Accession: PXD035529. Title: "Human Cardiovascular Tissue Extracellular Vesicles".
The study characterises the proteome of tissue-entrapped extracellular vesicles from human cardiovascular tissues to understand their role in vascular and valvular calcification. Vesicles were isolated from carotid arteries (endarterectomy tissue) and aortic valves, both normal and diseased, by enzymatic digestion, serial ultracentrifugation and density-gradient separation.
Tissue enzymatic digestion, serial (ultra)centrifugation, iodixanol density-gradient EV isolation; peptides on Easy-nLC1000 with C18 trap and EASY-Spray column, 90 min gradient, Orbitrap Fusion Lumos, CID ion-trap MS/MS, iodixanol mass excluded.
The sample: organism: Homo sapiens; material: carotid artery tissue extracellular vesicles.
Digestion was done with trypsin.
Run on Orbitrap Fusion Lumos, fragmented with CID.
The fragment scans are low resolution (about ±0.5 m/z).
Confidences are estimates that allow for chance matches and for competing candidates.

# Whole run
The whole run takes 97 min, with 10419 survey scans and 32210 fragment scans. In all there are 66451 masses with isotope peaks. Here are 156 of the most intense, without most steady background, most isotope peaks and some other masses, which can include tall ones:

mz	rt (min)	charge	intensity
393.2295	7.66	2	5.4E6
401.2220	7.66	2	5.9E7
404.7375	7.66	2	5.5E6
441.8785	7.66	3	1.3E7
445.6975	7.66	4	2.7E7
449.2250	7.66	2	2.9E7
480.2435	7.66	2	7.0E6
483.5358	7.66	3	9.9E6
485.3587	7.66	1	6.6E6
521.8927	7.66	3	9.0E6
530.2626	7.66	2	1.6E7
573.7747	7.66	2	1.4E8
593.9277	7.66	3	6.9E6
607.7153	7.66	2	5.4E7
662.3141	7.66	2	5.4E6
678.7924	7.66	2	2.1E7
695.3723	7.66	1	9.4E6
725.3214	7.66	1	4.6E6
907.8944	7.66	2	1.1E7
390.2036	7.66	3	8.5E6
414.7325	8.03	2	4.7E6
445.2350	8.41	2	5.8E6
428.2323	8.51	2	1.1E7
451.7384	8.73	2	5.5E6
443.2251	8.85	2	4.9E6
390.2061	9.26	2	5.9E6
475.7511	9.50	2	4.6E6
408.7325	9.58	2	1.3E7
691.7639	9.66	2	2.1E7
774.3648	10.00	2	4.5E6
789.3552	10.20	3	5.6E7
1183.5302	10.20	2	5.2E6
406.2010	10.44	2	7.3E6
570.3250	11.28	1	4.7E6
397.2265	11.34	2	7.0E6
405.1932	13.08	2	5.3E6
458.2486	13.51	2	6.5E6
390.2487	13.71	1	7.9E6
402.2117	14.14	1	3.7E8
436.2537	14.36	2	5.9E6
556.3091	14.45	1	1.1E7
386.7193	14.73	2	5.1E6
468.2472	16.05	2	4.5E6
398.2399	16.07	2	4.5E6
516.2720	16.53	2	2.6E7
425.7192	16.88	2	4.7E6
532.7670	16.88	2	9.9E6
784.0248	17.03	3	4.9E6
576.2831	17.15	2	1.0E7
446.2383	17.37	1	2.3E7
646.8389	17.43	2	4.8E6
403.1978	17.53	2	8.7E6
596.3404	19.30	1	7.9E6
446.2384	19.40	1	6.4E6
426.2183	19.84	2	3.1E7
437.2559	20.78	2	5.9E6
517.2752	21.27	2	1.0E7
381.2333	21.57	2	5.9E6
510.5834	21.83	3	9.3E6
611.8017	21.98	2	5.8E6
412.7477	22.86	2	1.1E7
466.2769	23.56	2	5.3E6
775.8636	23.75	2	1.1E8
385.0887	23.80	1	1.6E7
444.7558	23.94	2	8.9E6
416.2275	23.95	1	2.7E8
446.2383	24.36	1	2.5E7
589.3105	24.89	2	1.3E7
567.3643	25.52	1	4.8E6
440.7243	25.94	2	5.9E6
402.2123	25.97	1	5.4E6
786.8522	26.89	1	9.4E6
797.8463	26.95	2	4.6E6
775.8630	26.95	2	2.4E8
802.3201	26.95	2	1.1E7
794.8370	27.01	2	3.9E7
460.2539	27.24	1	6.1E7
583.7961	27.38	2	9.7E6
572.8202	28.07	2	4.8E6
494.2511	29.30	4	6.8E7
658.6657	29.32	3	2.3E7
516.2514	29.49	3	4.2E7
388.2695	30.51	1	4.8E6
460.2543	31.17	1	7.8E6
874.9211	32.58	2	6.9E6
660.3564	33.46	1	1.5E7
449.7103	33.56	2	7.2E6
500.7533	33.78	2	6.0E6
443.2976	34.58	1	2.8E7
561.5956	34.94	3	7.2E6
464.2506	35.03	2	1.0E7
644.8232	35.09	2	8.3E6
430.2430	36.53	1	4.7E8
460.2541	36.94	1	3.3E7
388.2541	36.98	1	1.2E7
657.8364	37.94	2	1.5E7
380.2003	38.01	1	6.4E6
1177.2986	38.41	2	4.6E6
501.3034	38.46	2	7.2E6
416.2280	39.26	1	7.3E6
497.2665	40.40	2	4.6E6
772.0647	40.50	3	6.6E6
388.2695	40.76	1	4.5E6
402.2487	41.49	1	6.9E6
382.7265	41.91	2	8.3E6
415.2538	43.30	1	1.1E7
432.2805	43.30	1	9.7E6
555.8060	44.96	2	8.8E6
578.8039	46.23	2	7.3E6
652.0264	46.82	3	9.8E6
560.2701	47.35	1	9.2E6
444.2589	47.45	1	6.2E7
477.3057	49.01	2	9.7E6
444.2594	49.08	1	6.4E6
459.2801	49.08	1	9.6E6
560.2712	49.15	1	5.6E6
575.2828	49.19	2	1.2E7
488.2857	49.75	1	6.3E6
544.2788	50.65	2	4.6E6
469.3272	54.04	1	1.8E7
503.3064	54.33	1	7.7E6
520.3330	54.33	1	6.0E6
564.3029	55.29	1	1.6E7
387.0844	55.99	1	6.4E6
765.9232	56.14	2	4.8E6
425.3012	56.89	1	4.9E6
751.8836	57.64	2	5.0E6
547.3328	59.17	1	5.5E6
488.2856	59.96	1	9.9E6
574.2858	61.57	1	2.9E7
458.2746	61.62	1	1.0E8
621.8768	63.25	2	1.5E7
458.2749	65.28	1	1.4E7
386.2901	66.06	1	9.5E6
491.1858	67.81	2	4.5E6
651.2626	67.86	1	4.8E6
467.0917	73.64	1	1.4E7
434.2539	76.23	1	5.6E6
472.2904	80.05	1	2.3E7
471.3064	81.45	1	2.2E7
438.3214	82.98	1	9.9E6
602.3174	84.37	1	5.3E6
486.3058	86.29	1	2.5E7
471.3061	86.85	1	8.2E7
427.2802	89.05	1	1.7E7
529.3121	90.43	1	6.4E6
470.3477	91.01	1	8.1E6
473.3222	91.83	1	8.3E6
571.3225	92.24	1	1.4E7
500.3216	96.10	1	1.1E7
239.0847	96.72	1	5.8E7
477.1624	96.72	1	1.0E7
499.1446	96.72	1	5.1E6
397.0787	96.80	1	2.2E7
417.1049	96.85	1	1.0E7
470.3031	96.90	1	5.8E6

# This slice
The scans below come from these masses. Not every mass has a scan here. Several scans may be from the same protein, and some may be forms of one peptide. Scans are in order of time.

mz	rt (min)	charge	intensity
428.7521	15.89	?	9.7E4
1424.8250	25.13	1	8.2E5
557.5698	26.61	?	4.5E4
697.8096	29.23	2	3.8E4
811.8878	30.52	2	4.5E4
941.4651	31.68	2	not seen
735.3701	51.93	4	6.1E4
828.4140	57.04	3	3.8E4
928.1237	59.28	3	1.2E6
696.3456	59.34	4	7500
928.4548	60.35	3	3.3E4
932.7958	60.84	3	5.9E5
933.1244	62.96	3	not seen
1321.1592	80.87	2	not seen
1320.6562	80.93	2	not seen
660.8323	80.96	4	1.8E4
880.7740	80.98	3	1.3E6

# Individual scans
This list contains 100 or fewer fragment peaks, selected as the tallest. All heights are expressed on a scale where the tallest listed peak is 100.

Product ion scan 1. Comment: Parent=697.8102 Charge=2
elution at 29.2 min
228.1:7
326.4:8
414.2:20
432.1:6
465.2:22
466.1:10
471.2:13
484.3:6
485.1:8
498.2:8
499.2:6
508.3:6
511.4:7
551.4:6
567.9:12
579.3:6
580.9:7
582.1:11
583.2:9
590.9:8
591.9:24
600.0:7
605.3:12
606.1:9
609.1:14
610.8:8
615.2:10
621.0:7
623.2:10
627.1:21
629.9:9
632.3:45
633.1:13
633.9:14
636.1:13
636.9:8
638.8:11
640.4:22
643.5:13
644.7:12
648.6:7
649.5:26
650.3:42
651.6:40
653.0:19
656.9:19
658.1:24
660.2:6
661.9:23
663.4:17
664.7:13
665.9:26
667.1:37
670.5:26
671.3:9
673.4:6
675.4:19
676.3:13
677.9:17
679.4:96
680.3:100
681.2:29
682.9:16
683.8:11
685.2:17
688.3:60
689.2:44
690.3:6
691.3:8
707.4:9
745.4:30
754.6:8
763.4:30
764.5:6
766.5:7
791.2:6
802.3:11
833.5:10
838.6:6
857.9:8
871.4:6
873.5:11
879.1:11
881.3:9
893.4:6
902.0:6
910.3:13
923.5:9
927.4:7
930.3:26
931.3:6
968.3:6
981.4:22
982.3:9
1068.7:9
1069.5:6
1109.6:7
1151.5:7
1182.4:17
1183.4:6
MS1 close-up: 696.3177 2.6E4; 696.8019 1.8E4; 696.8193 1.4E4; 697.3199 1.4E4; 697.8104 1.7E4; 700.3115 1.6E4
Ranking:
* GEVQAM[+15.9949]LGQSTEE: confident
From: Apolipoprotein E (APOE, P02649)
Fragment annotation:
414.2: b4
465.2: y4
632.3: b6
650.3: y6
688.3: precursor-H2O^2
745.4: b7
763.4: y7
764.5: y7 13C
802.3: b8
893.4: y8-NH3
910.3: y8
981.4: y9
982.3: y9 13C
1109.6: y10

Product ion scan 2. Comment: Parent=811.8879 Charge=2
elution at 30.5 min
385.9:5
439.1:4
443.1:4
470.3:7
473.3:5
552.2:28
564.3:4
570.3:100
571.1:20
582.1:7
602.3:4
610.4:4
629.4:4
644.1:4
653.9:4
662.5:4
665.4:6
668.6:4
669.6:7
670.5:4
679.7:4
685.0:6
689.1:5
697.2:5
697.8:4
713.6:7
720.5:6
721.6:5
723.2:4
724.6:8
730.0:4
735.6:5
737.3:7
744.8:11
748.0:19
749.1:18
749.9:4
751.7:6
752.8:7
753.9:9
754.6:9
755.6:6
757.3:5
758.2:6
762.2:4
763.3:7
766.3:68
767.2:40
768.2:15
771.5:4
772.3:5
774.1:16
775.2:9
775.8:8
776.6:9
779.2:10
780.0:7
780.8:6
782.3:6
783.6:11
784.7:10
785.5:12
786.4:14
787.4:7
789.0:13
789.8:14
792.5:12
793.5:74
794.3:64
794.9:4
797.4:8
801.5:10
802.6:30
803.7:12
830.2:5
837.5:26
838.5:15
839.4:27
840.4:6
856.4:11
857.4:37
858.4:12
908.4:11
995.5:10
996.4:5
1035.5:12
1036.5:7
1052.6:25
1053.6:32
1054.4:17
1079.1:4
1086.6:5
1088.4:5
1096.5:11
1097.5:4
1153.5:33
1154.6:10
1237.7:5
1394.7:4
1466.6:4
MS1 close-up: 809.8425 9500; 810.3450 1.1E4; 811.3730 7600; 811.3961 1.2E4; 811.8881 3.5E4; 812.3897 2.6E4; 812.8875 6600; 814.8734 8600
Ranking:
* VQ[+0.9840]AAVGTSAAPVPSDN[+0.9840]H: confident
From: Apolipoprotein E (APOE, P02649)
Fragment annotation:
470.3: b5
473.3: y4
552.2: y5-H2O
570.3: y5
571.1: y5 13C
610.4: b7-H2O
697.8: y15^2
766.3: y7
767.2: y7 13C
786.4: b9
787.4: b9 13C
837.5: y8
838.5: y8 13C
839.4: b10-H2O
857.4: b10
858.4: b10 13C
908.4: y9
995.5: y10
996.4: y10 13C
1035.5: b12-H2O
1053.6: b12
1054.4: b12 13C
1096.5: y11
1097.5: y11 13C
1153.5: y12
1154.6: y12 13C
1237.7: b14
1394.7: y15

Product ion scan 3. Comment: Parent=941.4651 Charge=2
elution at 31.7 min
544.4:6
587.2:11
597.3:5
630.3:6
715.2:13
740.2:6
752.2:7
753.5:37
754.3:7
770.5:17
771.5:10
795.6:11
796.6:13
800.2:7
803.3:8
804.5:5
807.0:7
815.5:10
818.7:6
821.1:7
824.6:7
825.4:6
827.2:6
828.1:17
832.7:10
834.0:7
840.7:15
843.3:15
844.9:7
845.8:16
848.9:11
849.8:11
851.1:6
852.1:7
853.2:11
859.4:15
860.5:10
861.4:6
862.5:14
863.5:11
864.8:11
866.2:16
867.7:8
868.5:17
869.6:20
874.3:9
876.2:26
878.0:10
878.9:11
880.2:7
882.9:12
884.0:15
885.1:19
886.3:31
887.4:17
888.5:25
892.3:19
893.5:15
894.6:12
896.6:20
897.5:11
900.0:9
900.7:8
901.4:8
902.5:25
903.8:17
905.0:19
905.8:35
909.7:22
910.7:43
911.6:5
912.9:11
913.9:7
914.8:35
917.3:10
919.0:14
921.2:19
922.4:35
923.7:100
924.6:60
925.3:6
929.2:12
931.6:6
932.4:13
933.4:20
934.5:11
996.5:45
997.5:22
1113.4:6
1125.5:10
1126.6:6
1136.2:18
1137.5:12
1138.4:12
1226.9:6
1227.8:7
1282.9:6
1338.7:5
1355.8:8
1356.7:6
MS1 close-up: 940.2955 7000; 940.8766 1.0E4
Ranking:
* VEQAVETEPEPELRQQ: confident
From: Apolipoprotein E (APOE, P02649)
Fragment annotation:
544.4: y4
740.2: b7-NH3
770.5: y6
771.5: y6 13C
886.3: b8
887.4: b8 13C
932.4: precursor-H2O^2
996.5: y8
997.5: y8 13C
1125.5: y9
1126.6: y9 13C

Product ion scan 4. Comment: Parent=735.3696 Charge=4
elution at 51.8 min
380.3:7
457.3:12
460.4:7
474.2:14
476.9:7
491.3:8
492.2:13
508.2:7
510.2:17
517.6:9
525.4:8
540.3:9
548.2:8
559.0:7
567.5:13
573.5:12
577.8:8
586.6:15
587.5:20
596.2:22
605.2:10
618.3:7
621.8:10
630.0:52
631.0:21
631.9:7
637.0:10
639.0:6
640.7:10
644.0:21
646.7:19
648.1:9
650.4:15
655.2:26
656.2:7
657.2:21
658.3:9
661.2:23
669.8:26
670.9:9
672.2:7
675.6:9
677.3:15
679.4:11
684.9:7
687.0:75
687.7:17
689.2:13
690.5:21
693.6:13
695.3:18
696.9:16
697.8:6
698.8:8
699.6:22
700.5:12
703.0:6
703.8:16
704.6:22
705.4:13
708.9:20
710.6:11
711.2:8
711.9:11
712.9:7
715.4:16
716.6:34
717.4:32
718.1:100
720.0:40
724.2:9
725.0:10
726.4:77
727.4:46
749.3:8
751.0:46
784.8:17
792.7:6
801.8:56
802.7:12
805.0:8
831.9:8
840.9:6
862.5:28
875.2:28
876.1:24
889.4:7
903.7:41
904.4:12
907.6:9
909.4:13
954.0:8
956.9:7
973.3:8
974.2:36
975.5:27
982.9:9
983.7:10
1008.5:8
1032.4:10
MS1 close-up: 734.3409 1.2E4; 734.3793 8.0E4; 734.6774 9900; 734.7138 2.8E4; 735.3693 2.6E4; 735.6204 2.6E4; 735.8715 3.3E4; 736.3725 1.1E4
Ranking:
* VNDKYELLGTGFTELNENPGAQSASKR: confident
From: Phage major tail protein, TP901-1 family (NCTC503_02179, A0A4U9RSA4, Hathewaya histolytica)
Fragment annotation:
457.3: b4
548.2: y5
567.5: b10^2
630.0: y12^2
720.0: b13^2
749.3: b6
751.0: y14^2
801.8: y15^2
840.9: b15^2
862.5: b7
875.2: y16^2
903.7: y17^2
975.5: b8
1032.4: b9

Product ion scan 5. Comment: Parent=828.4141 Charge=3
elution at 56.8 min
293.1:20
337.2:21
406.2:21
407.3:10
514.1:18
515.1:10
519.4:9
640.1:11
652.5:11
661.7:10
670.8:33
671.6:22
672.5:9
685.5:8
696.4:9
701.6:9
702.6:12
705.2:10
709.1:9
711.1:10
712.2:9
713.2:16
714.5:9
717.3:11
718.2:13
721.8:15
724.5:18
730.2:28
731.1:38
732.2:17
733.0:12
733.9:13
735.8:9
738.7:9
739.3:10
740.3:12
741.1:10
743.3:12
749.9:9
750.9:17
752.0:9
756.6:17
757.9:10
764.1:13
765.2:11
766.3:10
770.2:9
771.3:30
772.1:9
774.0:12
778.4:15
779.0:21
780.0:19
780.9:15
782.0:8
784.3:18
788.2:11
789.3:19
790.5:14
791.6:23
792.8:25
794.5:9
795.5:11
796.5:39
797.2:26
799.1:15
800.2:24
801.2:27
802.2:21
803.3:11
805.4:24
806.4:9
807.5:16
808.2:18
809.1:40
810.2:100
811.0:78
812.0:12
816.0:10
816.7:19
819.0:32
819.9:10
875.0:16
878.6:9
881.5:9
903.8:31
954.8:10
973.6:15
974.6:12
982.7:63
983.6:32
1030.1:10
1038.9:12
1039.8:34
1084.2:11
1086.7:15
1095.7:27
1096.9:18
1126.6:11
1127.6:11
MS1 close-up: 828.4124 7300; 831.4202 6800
Ranking:
* YELLGTGFTELNENPGAQSASKR as its M+1 isotope: tentative
From: Phage major tail protein, TP901-1 family (NCTC503_02179, A0A4U9RSA4, Hathewaya histolytica), if the peptide is right
Fragment annotation:
293.1: b2
406.2: b3
519.4: b4
731.1: y21^3
750.9: y14^2
791.6: b14^2
875.0: y16^2
881.5: b8
903.8: y17^2 or b17^2
982.7: y19^2
1095.7: y21^2

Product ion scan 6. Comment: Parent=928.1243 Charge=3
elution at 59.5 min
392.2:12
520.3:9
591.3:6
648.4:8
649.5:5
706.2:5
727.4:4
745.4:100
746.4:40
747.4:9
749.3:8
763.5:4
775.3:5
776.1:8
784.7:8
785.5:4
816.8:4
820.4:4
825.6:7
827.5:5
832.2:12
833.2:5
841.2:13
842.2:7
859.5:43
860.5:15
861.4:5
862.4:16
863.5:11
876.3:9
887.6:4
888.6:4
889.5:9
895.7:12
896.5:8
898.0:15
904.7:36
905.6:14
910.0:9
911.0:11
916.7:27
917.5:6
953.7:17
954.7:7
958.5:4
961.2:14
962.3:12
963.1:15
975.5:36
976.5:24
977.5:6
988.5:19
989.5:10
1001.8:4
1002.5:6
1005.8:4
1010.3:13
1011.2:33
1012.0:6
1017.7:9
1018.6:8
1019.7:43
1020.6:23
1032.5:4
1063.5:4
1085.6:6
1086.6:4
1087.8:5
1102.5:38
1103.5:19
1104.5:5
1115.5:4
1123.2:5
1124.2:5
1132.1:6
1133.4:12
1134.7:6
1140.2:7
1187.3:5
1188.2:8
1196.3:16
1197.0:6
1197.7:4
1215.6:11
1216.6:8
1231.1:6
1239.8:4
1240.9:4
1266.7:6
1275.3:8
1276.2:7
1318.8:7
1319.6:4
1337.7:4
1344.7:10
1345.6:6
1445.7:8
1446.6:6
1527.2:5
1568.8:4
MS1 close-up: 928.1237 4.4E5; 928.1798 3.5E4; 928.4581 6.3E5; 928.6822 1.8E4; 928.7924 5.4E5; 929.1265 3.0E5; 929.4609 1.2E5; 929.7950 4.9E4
Compared with scan 4, this peptide measures about 156.10 Da lighter. The peaks in common include scan 4's b6, b7, b8, b9 and b15^2. Moved by the same mass, divided by the ion's charge: scan 4's y5 to 392.2 (y4 here), y17^2 to 825.6 (y16^2 here).
Ranking:
* VNDKYELLGTGFTELNENPGAQSASK: confident
From: Phage major tail protein, TP901-1 family (NCTC503_02179, A0A4U9RSA4, Hathewaya histolytica)
Fragment annotation:
392.2: y4
520.3: y5
591.3: y6
648.4: y7
727.4: y8-H2O
745.4: y8
746.4: y8 13C
749.3: b6
825.6: y16^2
841.2: b15^2
859.5: y9
860.5: y9 13C
862.4: b7
863.5: b7 13C
876.3: y17^2
898.0: b16^2
904.7: y18^2
953.7: b17-H2O^2
958.5: b8-NH3
961.2: y19^2
975.5: b8
976.5: b8 13C
988.5: y10
989.5: y10 13C
1017.7: y20^2
1019.7: b18^2
1032.5: b9
1102.5: y11
1103.5: y11 13C
1132.1: b21^2
1196.3: b22^2
1215.6: y12
1216.6: y12 13C
1239.8: b23^2
1318.8: b25^2
1337.7: b12
1344.7: y13
1345.6: y13 13C
1445.7: y14
1446.6: y14 13C

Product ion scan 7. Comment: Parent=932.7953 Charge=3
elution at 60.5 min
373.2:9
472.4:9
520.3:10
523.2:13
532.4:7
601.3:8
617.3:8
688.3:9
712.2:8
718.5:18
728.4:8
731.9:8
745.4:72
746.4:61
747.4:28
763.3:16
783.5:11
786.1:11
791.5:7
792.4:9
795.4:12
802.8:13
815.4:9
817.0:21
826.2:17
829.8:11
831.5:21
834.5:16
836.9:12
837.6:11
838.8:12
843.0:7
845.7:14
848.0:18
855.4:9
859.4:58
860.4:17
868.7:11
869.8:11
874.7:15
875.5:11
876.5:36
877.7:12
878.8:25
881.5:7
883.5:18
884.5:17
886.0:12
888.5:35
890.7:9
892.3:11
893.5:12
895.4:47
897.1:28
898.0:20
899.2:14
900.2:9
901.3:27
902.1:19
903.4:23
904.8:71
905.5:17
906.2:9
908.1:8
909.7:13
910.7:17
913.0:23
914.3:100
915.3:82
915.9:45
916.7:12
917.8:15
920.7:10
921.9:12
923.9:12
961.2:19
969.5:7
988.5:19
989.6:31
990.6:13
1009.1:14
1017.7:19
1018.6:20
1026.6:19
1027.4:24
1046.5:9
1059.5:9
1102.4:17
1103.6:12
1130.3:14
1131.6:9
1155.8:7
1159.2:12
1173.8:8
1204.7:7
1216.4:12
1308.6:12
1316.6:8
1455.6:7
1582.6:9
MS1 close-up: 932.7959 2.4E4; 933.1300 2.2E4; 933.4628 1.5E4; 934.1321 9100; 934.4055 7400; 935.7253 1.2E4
Ranking:
* INDKYELLGTGFTELNENPGAQSASK: fairly confident
From: a variant or close relative of Phage major tail protein, TP901-1 family (NCTC503_02179, A0A4U9RSA4, Hathewaya histolytica)
Fragment annotation:
373.2: y8^2 or b6-H2O^2
520.3: y5
617.3: b5-NH3
728.4: y8-NH3
745.4: y8
763.3: b6
791.5: b14^2
848.0: b15^2
859.4: y9
860.4: y9 13C
895.4: y25^3 or y18-H2O^2
904.8: y18^2 or b16^2
969.5: b17^2
988.5: y10
989.6: b8
990.6: b8 13C
1017.7: y20^2 or b18-H2O^2
1026.6: b18^2
1103.6: b20^2
1204.7: b11
1316.6: b25-H2O^2

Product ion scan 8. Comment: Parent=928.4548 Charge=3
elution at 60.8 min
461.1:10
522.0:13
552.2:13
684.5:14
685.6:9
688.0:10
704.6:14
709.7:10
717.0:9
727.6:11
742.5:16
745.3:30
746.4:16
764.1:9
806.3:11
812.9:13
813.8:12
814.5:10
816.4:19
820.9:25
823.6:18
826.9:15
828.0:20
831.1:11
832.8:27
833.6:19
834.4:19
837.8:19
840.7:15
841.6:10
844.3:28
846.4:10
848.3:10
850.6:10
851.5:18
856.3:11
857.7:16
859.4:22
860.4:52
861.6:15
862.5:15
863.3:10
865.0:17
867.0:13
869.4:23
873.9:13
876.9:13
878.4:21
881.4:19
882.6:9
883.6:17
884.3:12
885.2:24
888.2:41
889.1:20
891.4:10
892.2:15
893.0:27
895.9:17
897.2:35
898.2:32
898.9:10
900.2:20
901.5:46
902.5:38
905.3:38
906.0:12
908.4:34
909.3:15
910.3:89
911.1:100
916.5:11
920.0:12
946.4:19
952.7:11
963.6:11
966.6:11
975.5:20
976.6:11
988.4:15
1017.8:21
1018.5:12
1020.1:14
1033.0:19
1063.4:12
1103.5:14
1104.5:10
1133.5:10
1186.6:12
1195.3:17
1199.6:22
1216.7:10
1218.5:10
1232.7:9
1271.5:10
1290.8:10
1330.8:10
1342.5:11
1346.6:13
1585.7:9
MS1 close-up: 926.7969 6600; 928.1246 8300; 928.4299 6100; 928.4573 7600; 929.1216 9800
Relative to scan 6, the neutral mass is about 0.99 Da heavier. Recurring here: scan 6's b8, b18^2, y8, y9 and y10.
Ranking:
* VNDKYELLGTGFTELN[+0.9840]ENPGAQSASK: leaning
* VNDKYELLGTGFTELNEN[+0.9840]PGAQSASK: doubtful
From: Phage major tail protein, TP901-1 family (NCTC503_02179, A0A4U9RSA4, Hathewaya histolytica)
Fragment annotation for the leading candidate:
745.3: y8
746.4: y8 13C
859.4: y9
905.3: y18^2
975.5: b8
976.6: b8 13C
988.4: y10
1020.1: b18^2
1103.5: y11
1104.5: y11 13C
1133.5: b10
1199.6: y12-NH3
1216.7: y12

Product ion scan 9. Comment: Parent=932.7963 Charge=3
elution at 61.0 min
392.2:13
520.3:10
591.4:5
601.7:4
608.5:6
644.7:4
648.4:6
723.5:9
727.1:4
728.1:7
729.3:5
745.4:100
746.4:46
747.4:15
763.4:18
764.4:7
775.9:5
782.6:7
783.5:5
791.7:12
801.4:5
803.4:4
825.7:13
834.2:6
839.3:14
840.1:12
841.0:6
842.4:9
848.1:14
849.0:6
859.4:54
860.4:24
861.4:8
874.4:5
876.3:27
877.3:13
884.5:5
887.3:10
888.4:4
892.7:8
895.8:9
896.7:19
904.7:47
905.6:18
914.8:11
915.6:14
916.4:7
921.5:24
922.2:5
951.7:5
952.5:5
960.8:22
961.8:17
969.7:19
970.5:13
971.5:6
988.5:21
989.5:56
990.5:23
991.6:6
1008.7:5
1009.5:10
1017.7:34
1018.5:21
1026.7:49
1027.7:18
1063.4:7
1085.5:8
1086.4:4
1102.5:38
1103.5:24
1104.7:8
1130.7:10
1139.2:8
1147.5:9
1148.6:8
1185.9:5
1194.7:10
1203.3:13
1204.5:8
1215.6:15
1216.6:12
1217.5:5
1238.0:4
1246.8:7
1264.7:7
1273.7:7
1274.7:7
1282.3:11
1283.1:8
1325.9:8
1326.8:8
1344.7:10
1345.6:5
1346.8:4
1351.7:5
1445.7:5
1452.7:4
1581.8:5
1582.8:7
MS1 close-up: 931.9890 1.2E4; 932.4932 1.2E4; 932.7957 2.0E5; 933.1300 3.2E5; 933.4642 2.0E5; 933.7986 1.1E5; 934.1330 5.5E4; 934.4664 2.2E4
The same precursor as scan 7. The peaks in common include scan 7's b14^2, b15^2, b17^2, b18^2, y5, y8, y9 and y10.
Ranking:
* INDKYELLGTGFTELNENPGAQSASK: confident
From: a variant or close relative of Phage major tail protein, TP901-1 family (NCTC503_02179, A0A4U9RSA4, Hathewaya histolytica)
Fragment annotation:
392.2: y4
520.3: y5
591.4: y6
608.5: y12^2
648.4: y7
723.5: y14^2
727.1: b13^2
745.4: y8
746.4: y8 13C
763.4: b6
764.4: b6 13C
791.7: b14^2
825.7: y16^2
842.4: y9-NH3
848.1: b15^2
859.4: y9
860.4: y9 13C
876.3: b7 or y17^2
904.7: y18^2
969.7: b17^2
988.5: y10
989.5: b8
990.5: b8 13C
1017.7: y20^2
1026.7: b18^2
1085.5: y11-NH3
1086.4: y11-NH3 13C
1102.5: y11
1139.2: b21^2
1147.5: b10
1203.3: b22^2
1215.6: y12
1216.6: y12 13C
1246.8: b23^2
1282.3: b24^2
1344.7: y13
1345.6: y13 13C
1351.7: b12
1445.7: y14
1452.7: b13
1581.8: b14

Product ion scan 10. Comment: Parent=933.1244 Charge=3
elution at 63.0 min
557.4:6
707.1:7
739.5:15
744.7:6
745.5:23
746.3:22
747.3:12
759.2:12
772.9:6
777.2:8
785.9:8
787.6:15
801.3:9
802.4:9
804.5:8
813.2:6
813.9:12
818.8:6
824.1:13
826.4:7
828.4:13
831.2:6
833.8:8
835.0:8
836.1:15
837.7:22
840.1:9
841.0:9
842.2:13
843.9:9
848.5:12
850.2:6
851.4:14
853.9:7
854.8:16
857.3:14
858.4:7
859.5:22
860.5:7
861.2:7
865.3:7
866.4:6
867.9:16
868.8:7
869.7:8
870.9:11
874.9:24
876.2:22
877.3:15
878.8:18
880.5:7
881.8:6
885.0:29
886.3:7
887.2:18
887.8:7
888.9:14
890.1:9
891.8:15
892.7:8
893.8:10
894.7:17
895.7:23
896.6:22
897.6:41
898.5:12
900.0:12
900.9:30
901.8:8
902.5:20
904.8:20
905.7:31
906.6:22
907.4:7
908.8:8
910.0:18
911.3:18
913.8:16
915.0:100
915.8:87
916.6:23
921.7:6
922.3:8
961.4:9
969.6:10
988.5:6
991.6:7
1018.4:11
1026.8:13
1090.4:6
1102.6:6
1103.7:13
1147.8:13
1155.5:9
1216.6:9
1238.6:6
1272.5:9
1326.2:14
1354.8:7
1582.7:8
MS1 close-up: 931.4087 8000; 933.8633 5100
Ranking:
* IN[+0.9840]DKYELLGTGFTELNENPGAQSASK: doubtful
* INDKYELLGTGFTELN[+0.9840]ENPGAQSASK: doubtful
From: a variant or close relative of Phage major tail protein, TP901-1 family (NCTC503_02179, A0A4U9RSA4, Hathewaya histolytica), if the peptide is right
Fragment annotation for the leading candidate:
745.5: y8
848.5: b15^2
857.3: y24^3
859.5: y9
860.5: y9 13C
876.2: y17^2
895.7: y25^3 or y18-H2O^2
905.7: b16^2
988.5: y10
1102.6: y11
1326.2: b25^2
1582.7: b14

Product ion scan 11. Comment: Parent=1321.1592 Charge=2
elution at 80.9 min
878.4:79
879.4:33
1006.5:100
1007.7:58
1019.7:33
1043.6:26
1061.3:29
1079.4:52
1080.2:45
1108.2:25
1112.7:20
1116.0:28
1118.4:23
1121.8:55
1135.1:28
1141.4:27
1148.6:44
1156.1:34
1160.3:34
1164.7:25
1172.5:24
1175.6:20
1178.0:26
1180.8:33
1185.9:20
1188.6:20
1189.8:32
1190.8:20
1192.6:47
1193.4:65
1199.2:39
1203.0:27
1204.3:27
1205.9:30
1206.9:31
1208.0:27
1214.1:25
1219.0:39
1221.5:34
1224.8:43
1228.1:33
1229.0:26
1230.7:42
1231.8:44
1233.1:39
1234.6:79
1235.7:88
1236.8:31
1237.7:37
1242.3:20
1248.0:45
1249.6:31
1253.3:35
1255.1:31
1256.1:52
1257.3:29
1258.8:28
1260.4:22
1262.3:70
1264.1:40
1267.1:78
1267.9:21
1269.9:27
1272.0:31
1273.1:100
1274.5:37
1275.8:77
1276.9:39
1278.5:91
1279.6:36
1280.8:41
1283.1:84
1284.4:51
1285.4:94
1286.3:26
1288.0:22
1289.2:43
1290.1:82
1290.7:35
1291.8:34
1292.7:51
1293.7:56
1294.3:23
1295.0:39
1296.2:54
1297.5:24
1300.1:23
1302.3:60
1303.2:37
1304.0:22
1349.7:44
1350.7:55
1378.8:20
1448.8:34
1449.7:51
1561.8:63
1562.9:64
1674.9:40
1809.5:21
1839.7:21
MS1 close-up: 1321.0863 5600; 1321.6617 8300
Ranking:
* TGVDTEAEYIIVDLDKPAETTGFR as its M+1 isotope: fairly confident
From: Phage major tail protein, TP901-1 family (NCTC503_02179, A0A4U9RSA4, Hathewaya histolytica)
Fragment annotation:
878.4: y8
879.4: y8 13C
1006.5: y9
1007.7: y9 13C
1019.7: y18^2
1079.4: b10
1164.7: a11
1175.6: b11-NH3
1192.6: b11
1234.6: y11
1349.7: y12
1448.8: y13
1561.8: y14
1562.9: y14 13C
1674.9: y15

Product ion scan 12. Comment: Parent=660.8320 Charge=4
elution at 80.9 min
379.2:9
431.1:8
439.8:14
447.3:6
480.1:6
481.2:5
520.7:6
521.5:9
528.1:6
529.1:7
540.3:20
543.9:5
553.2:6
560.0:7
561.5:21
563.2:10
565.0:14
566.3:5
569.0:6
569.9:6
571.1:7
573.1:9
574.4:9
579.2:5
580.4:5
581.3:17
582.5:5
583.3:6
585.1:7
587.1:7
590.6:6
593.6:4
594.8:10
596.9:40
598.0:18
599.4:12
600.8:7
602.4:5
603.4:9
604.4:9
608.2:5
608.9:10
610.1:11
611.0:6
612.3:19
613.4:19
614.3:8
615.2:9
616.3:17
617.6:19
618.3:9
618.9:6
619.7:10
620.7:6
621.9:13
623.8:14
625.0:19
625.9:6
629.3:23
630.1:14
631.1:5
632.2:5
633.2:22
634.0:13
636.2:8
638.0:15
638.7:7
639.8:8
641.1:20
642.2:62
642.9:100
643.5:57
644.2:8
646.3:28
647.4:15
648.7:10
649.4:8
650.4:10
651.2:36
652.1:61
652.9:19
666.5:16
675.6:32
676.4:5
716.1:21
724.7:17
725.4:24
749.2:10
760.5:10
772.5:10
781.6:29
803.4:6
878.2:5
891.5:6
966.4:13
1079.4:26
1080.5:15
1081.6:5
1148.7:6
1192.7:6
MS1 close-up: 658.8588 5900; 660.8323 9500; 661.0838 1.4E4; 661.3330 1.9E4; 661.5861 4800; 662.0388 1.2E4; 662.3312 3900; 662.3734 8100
Ranking:
* TGVDTEAEYIIVDLDKPAETTGFR: confident
From: Phage major tail protein, TP901-1 family (NCTC503_02179, A0A4U9RSA4, Hathewaya histolytica)
Fragment annotation:
379.2: y3
439.8: y8^2
480.1: y4
521.5: y14^3
561.5: y10^2
563.2: y5-H2O
581.3: y5
582.5: y5 13C
596.9: b11^2
603.4: b6
646.3: b12^2 or a7
675.6: y12^2
724.7: y13^2
760.5: b14^2
781.6: y14^2 or y7
803.4: b8
966.4: b9
1079.4: b10
1080.5: b10 13C

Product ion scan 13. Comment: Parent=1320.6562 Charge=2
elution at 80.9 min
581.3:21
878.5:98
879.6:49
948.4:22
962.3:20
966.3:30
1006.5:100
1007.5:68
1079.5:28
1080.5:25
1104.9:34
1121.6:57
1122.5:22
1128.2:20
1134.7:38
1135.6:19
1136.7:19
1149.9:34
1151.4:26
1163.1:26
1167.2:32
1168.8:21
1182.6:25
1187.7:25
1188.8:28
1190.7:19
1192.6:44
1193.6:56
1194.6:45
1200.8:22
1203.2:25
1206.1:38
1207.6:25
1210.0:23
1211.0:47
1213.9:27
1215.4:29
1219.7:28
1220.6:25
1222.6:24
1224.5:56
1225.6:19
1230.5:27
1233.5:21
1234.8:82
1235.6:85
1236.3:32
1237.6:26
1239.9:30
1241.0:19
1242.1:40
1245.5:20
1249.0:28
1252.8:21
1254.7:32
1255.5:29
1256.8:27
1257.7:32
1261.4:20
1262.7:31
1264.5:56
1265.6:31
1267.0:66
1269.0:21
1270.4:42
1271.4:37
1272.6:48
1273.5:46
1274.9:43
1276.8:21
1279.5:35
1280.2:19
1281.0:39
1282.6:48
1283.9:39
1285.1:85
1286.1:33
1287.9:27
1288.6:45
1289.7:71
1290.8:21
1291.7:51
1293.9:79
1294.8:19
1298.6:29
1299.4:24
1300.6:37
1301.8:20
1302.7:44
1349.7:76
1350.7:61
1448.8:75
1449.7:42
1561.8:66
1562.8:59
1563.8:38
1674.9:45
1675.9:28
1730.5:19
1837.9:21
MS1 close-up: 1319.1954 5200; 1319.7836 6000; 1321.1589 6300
Ranking:
* TGVDTEAEYIIVDLDKPAETTGFR: confident
From: Phage major tail protein, TP901-1 family (NCTC503_02179, A0A4U9RSA4, Hathewaya histolytica)
Fragment annotation:
581.3: y5
878.5: y8
879.6: y8 13C
948.4: b9-H2O
1006.5: y9
1007.5: y9 13C
1079.5: b10
1121.6: y10
1122.5: y10 13C
1134.7: y20^2
1192.6: b11
1234.8: y11
1270.4: y23^2
1291.7: b12
1349.7: y12
1350.7: y12 13C
1448.8: y13
1449.7: y13 13C
1561.8: y14
1562.8: y14 13C
1674.9: y15
1675.9: y15 13C
1837.9: y16

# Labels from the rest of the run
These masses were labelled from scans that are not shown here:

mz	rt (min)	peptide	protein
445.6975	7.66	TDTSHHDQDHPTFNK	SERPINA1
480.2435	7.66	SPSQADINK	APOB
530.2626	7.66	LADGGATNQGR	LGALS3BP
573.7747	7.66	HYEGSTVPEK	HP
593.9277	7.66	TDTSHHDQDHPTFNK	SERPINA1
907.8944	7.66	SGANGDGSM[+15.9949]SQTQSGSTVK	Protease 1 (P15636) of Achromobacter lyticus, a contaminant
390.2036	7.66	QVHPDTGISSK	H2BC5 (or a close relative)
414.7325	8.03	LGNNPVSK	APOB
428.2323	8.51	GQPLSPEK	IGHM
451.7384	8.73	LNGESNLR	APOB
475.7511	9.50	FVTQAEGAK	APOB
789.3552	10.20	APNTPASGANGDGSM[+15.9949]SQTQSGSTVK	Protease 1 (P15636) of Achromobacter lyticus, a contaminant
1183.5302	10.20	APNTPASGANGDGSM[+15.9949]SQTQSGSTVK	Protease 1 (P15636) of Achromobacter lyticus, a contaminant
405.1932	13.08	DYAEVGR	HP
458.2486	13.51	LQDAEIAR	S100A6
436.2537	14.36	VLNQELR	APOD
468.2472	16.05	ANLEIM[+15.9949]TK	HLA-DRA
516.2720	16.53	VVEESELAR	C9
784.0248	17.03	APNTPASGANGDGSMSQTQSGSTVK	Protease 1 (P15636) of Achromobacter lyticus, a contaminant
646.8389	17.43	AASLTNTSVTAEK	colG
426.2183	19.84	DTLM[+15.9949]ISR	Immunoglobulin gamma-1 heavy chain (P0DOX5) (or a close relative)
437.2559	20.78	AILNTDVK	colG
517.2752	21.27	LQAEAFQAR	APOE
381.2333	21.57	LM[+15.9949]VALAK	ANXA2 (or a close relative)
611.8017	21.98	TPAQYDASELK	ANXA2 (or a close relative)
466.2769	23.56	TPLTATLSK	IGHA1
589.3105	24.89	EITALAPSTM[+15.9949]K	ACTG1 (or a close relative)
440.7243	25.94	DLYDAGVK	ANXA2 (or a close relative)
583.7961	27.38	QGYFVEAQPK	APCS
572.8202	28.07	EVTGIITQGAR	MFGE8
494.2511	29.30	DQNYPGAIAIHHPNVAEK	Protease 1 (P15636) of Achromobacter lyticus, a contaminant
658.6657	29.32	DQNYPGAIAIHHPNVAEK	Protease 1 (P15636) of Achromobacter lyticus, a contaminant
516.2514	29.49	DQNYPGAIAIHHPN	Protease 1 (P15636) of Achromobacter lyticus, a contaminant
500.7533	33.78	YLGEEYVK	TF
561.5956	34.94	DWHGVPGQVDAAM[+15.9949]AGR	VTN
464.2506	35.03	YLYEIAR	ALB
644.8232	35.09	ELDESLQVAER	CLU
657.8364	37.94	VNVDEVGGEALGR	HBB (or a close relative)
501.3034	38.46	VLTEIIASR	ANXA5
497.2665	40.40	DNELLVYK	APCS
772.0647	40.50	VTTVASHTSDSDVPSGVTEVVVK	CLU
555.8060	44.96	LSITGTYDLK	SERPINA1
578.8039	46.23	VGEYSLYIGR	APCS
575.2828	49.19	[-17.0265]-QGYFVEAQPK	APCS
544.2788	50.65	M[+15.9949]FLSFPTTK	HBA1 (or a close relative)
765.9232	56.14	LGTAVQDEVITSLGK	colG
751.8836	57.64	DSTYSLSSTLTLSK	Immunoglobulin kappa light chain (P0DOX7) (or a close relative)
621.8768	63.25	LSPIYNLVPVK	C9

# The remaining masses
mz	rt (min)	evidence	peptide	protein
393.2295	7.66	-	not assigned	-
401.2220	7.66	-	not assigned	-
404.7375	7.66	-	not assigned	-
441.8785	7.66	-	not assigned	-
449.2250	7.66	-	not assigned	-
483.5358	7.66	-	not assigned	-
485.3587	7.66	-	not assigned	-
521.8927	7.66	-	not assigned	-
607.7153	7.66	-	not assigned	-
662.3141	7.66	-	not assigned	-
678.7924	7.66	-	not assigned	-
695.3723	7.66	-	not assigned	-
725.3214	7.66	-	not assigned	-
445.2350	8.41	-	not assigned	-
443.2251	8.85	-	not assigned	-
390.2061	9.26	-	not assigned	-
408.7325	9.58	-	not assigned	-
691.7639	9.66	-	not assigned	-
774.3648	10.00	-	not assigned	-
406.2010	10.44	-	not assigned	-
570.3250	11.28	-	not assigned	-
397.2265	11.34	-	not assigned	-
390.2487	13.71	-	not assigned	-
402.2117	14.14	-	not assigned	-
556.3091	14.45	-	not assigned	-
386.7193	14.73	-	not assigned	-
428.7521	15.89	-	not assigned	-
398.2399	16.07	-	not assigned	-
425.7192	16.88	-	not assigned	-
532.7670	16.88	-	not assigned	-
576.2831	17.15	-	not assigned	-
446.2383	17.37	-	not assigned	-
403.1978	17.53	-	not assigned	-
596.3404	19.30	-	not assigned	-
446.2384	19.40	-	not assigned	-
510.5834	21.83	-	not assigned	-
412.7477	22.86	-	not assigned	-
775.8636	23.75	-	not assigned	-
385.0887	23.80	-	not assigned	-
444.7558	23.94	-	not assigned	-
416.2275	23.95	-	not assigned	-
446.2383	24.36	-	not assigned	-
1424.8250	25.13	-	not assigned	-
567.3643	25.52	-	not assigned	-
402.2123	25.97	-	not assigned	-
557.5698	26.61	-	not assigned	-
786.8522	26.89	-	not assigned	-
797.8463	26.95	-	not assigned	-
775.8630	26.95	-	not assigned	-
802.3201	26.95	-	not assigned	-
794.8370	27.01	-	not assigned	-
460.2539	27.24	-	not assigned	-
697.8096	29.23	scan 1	GEVQAM[+15.9949]LGQSTEE	APOE
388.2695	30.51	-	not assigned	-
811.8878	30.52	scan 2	VQ[+0.9840]AAVGTSAAPVPSDN[+0.9840]H	APOE
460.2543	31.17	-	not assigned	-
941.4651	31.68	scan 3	VEQAVETEPEPELRQQ	APOE
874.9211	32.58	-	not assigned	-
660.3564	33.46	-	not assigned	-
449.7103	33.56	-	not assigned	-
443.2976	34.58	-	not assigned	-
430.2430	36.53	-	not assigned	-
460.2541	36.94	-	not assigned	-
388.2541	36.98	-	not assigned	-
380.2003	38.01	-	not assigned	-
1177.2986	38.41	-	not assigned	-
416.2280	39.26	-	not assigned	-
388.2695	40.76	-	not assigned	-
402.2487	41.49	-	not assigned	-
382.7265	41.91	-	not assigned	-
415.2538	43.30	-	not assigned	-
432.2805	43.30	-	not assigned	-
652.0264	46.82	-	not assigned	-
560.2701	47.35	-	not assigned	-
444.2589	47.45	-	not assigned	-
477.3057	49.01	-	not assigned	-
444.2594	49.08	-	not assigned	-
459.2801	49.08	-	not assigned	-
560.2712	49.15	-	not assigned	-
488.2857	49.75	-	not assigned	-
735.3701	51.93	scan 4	VNDKYELLGTGFTELNENPGAQSASKR	Phage major tail protein, TP901-1 family (A0A4U9RSA4)
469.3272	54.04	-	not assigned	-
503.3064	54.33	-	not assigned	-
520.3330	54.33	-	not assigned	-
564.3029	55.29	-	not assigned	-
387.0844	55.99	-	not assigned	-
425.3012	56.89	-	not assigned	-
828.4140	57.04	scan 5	YELLGTGFTELNENPGAQSASKR as its M+1 isotope (uncertain)	Phage major tail protein, TP901-1 family (A0A4U9RSA4), if the peptide is right
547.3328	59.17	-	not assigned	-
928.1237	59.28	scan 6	VNDKYELLGTGFTELNENPGAQSASK	Phage major tail protein, TP901-1 family (A0A4U9RSA4)
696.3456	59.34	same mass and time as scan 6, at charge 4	VNDKYELLGTGFTELNENPGAQSASK	Phage major tail protein, TP901-1 family (A0A4U9RSA4)
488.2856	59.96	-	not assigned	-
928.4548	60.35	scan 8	VNDKYELLGTGFTELN[+0.9840]ENPGAQSASK (site uncertain)	Phage major tail protein, TP901-1 family (A0A4U9RSA4)
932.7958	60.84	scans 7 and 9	INDKYELLGTGFTELNENPGAQSASK	a variant or close relative of Phage major tail protein, TP901-1 family (A0A4U9RSA4)
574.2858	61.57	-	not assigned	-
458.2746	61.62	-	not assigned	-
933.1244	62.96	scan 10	IN[+0.9840]DKYELLGTGFTELNENPGAQSASK (only a guess)	a variant or close relative of Phage major tail protein, TP901-1 family (A0A4U9RSA4), if the peptide is right
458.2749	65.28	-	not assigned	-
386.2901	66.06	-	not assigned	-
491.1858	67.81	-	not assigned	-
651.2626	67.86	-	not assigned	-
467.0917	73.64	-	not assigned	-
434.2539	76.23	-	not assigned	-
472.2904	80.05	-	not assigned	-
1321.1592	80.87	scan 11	TGVDTEAEYIIVDLDKPAETTGFR as its M+1 isotope	Phage major tail protein, TP901-1 family (A0A4U9RSA4)
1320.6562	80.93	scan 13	TGVDTEAEYIIVDLDKPAETTGFR	Phage major tail protein, TP901-1 family (A0A4U9RSA4)
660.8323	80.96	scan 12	TGVDTEAEYIIVDLDKPAETTGFR	Phage major tail protein, TP901-1 family (A0A4U9RSA4)
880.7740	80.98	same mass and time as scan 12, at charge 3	TGVDTEAEYIIVDLDKPAETTGFR	Phage major tail protein, TP901-1 family (A0A4U9RSA4)
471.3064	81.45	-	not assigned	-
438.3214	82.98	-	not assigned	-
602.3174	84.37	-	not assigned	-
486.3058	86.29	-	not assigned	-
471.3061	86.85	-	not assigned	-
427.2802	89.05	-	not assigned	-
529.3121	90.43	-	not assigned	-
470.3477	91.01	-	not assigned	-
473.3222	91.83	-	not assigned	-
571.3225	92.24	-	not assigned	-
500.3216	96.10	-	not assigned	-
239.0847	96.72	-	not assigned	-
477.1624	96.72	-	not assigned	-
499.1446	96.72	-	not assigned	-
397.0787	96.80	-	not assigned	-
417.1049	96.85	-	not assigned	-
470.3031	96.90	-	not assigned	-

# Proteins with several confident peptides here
- Scans 1, 2 and 3: 3 peptides of Apolipoprotein E (APOE, P02649). These scans cover residues 20-35, 138-150 and 301-317 of its 317 residues.
- Scans 4, 6, 7, 8, 9, 11, 12 and 13: 4 peptides of Phage major tail protein, TP901-1 family (NCTC503_02179, A0A4U9RSA4, Hathewaya histolytica) or of its close relatives. Scans 5 and 10 may belong here too.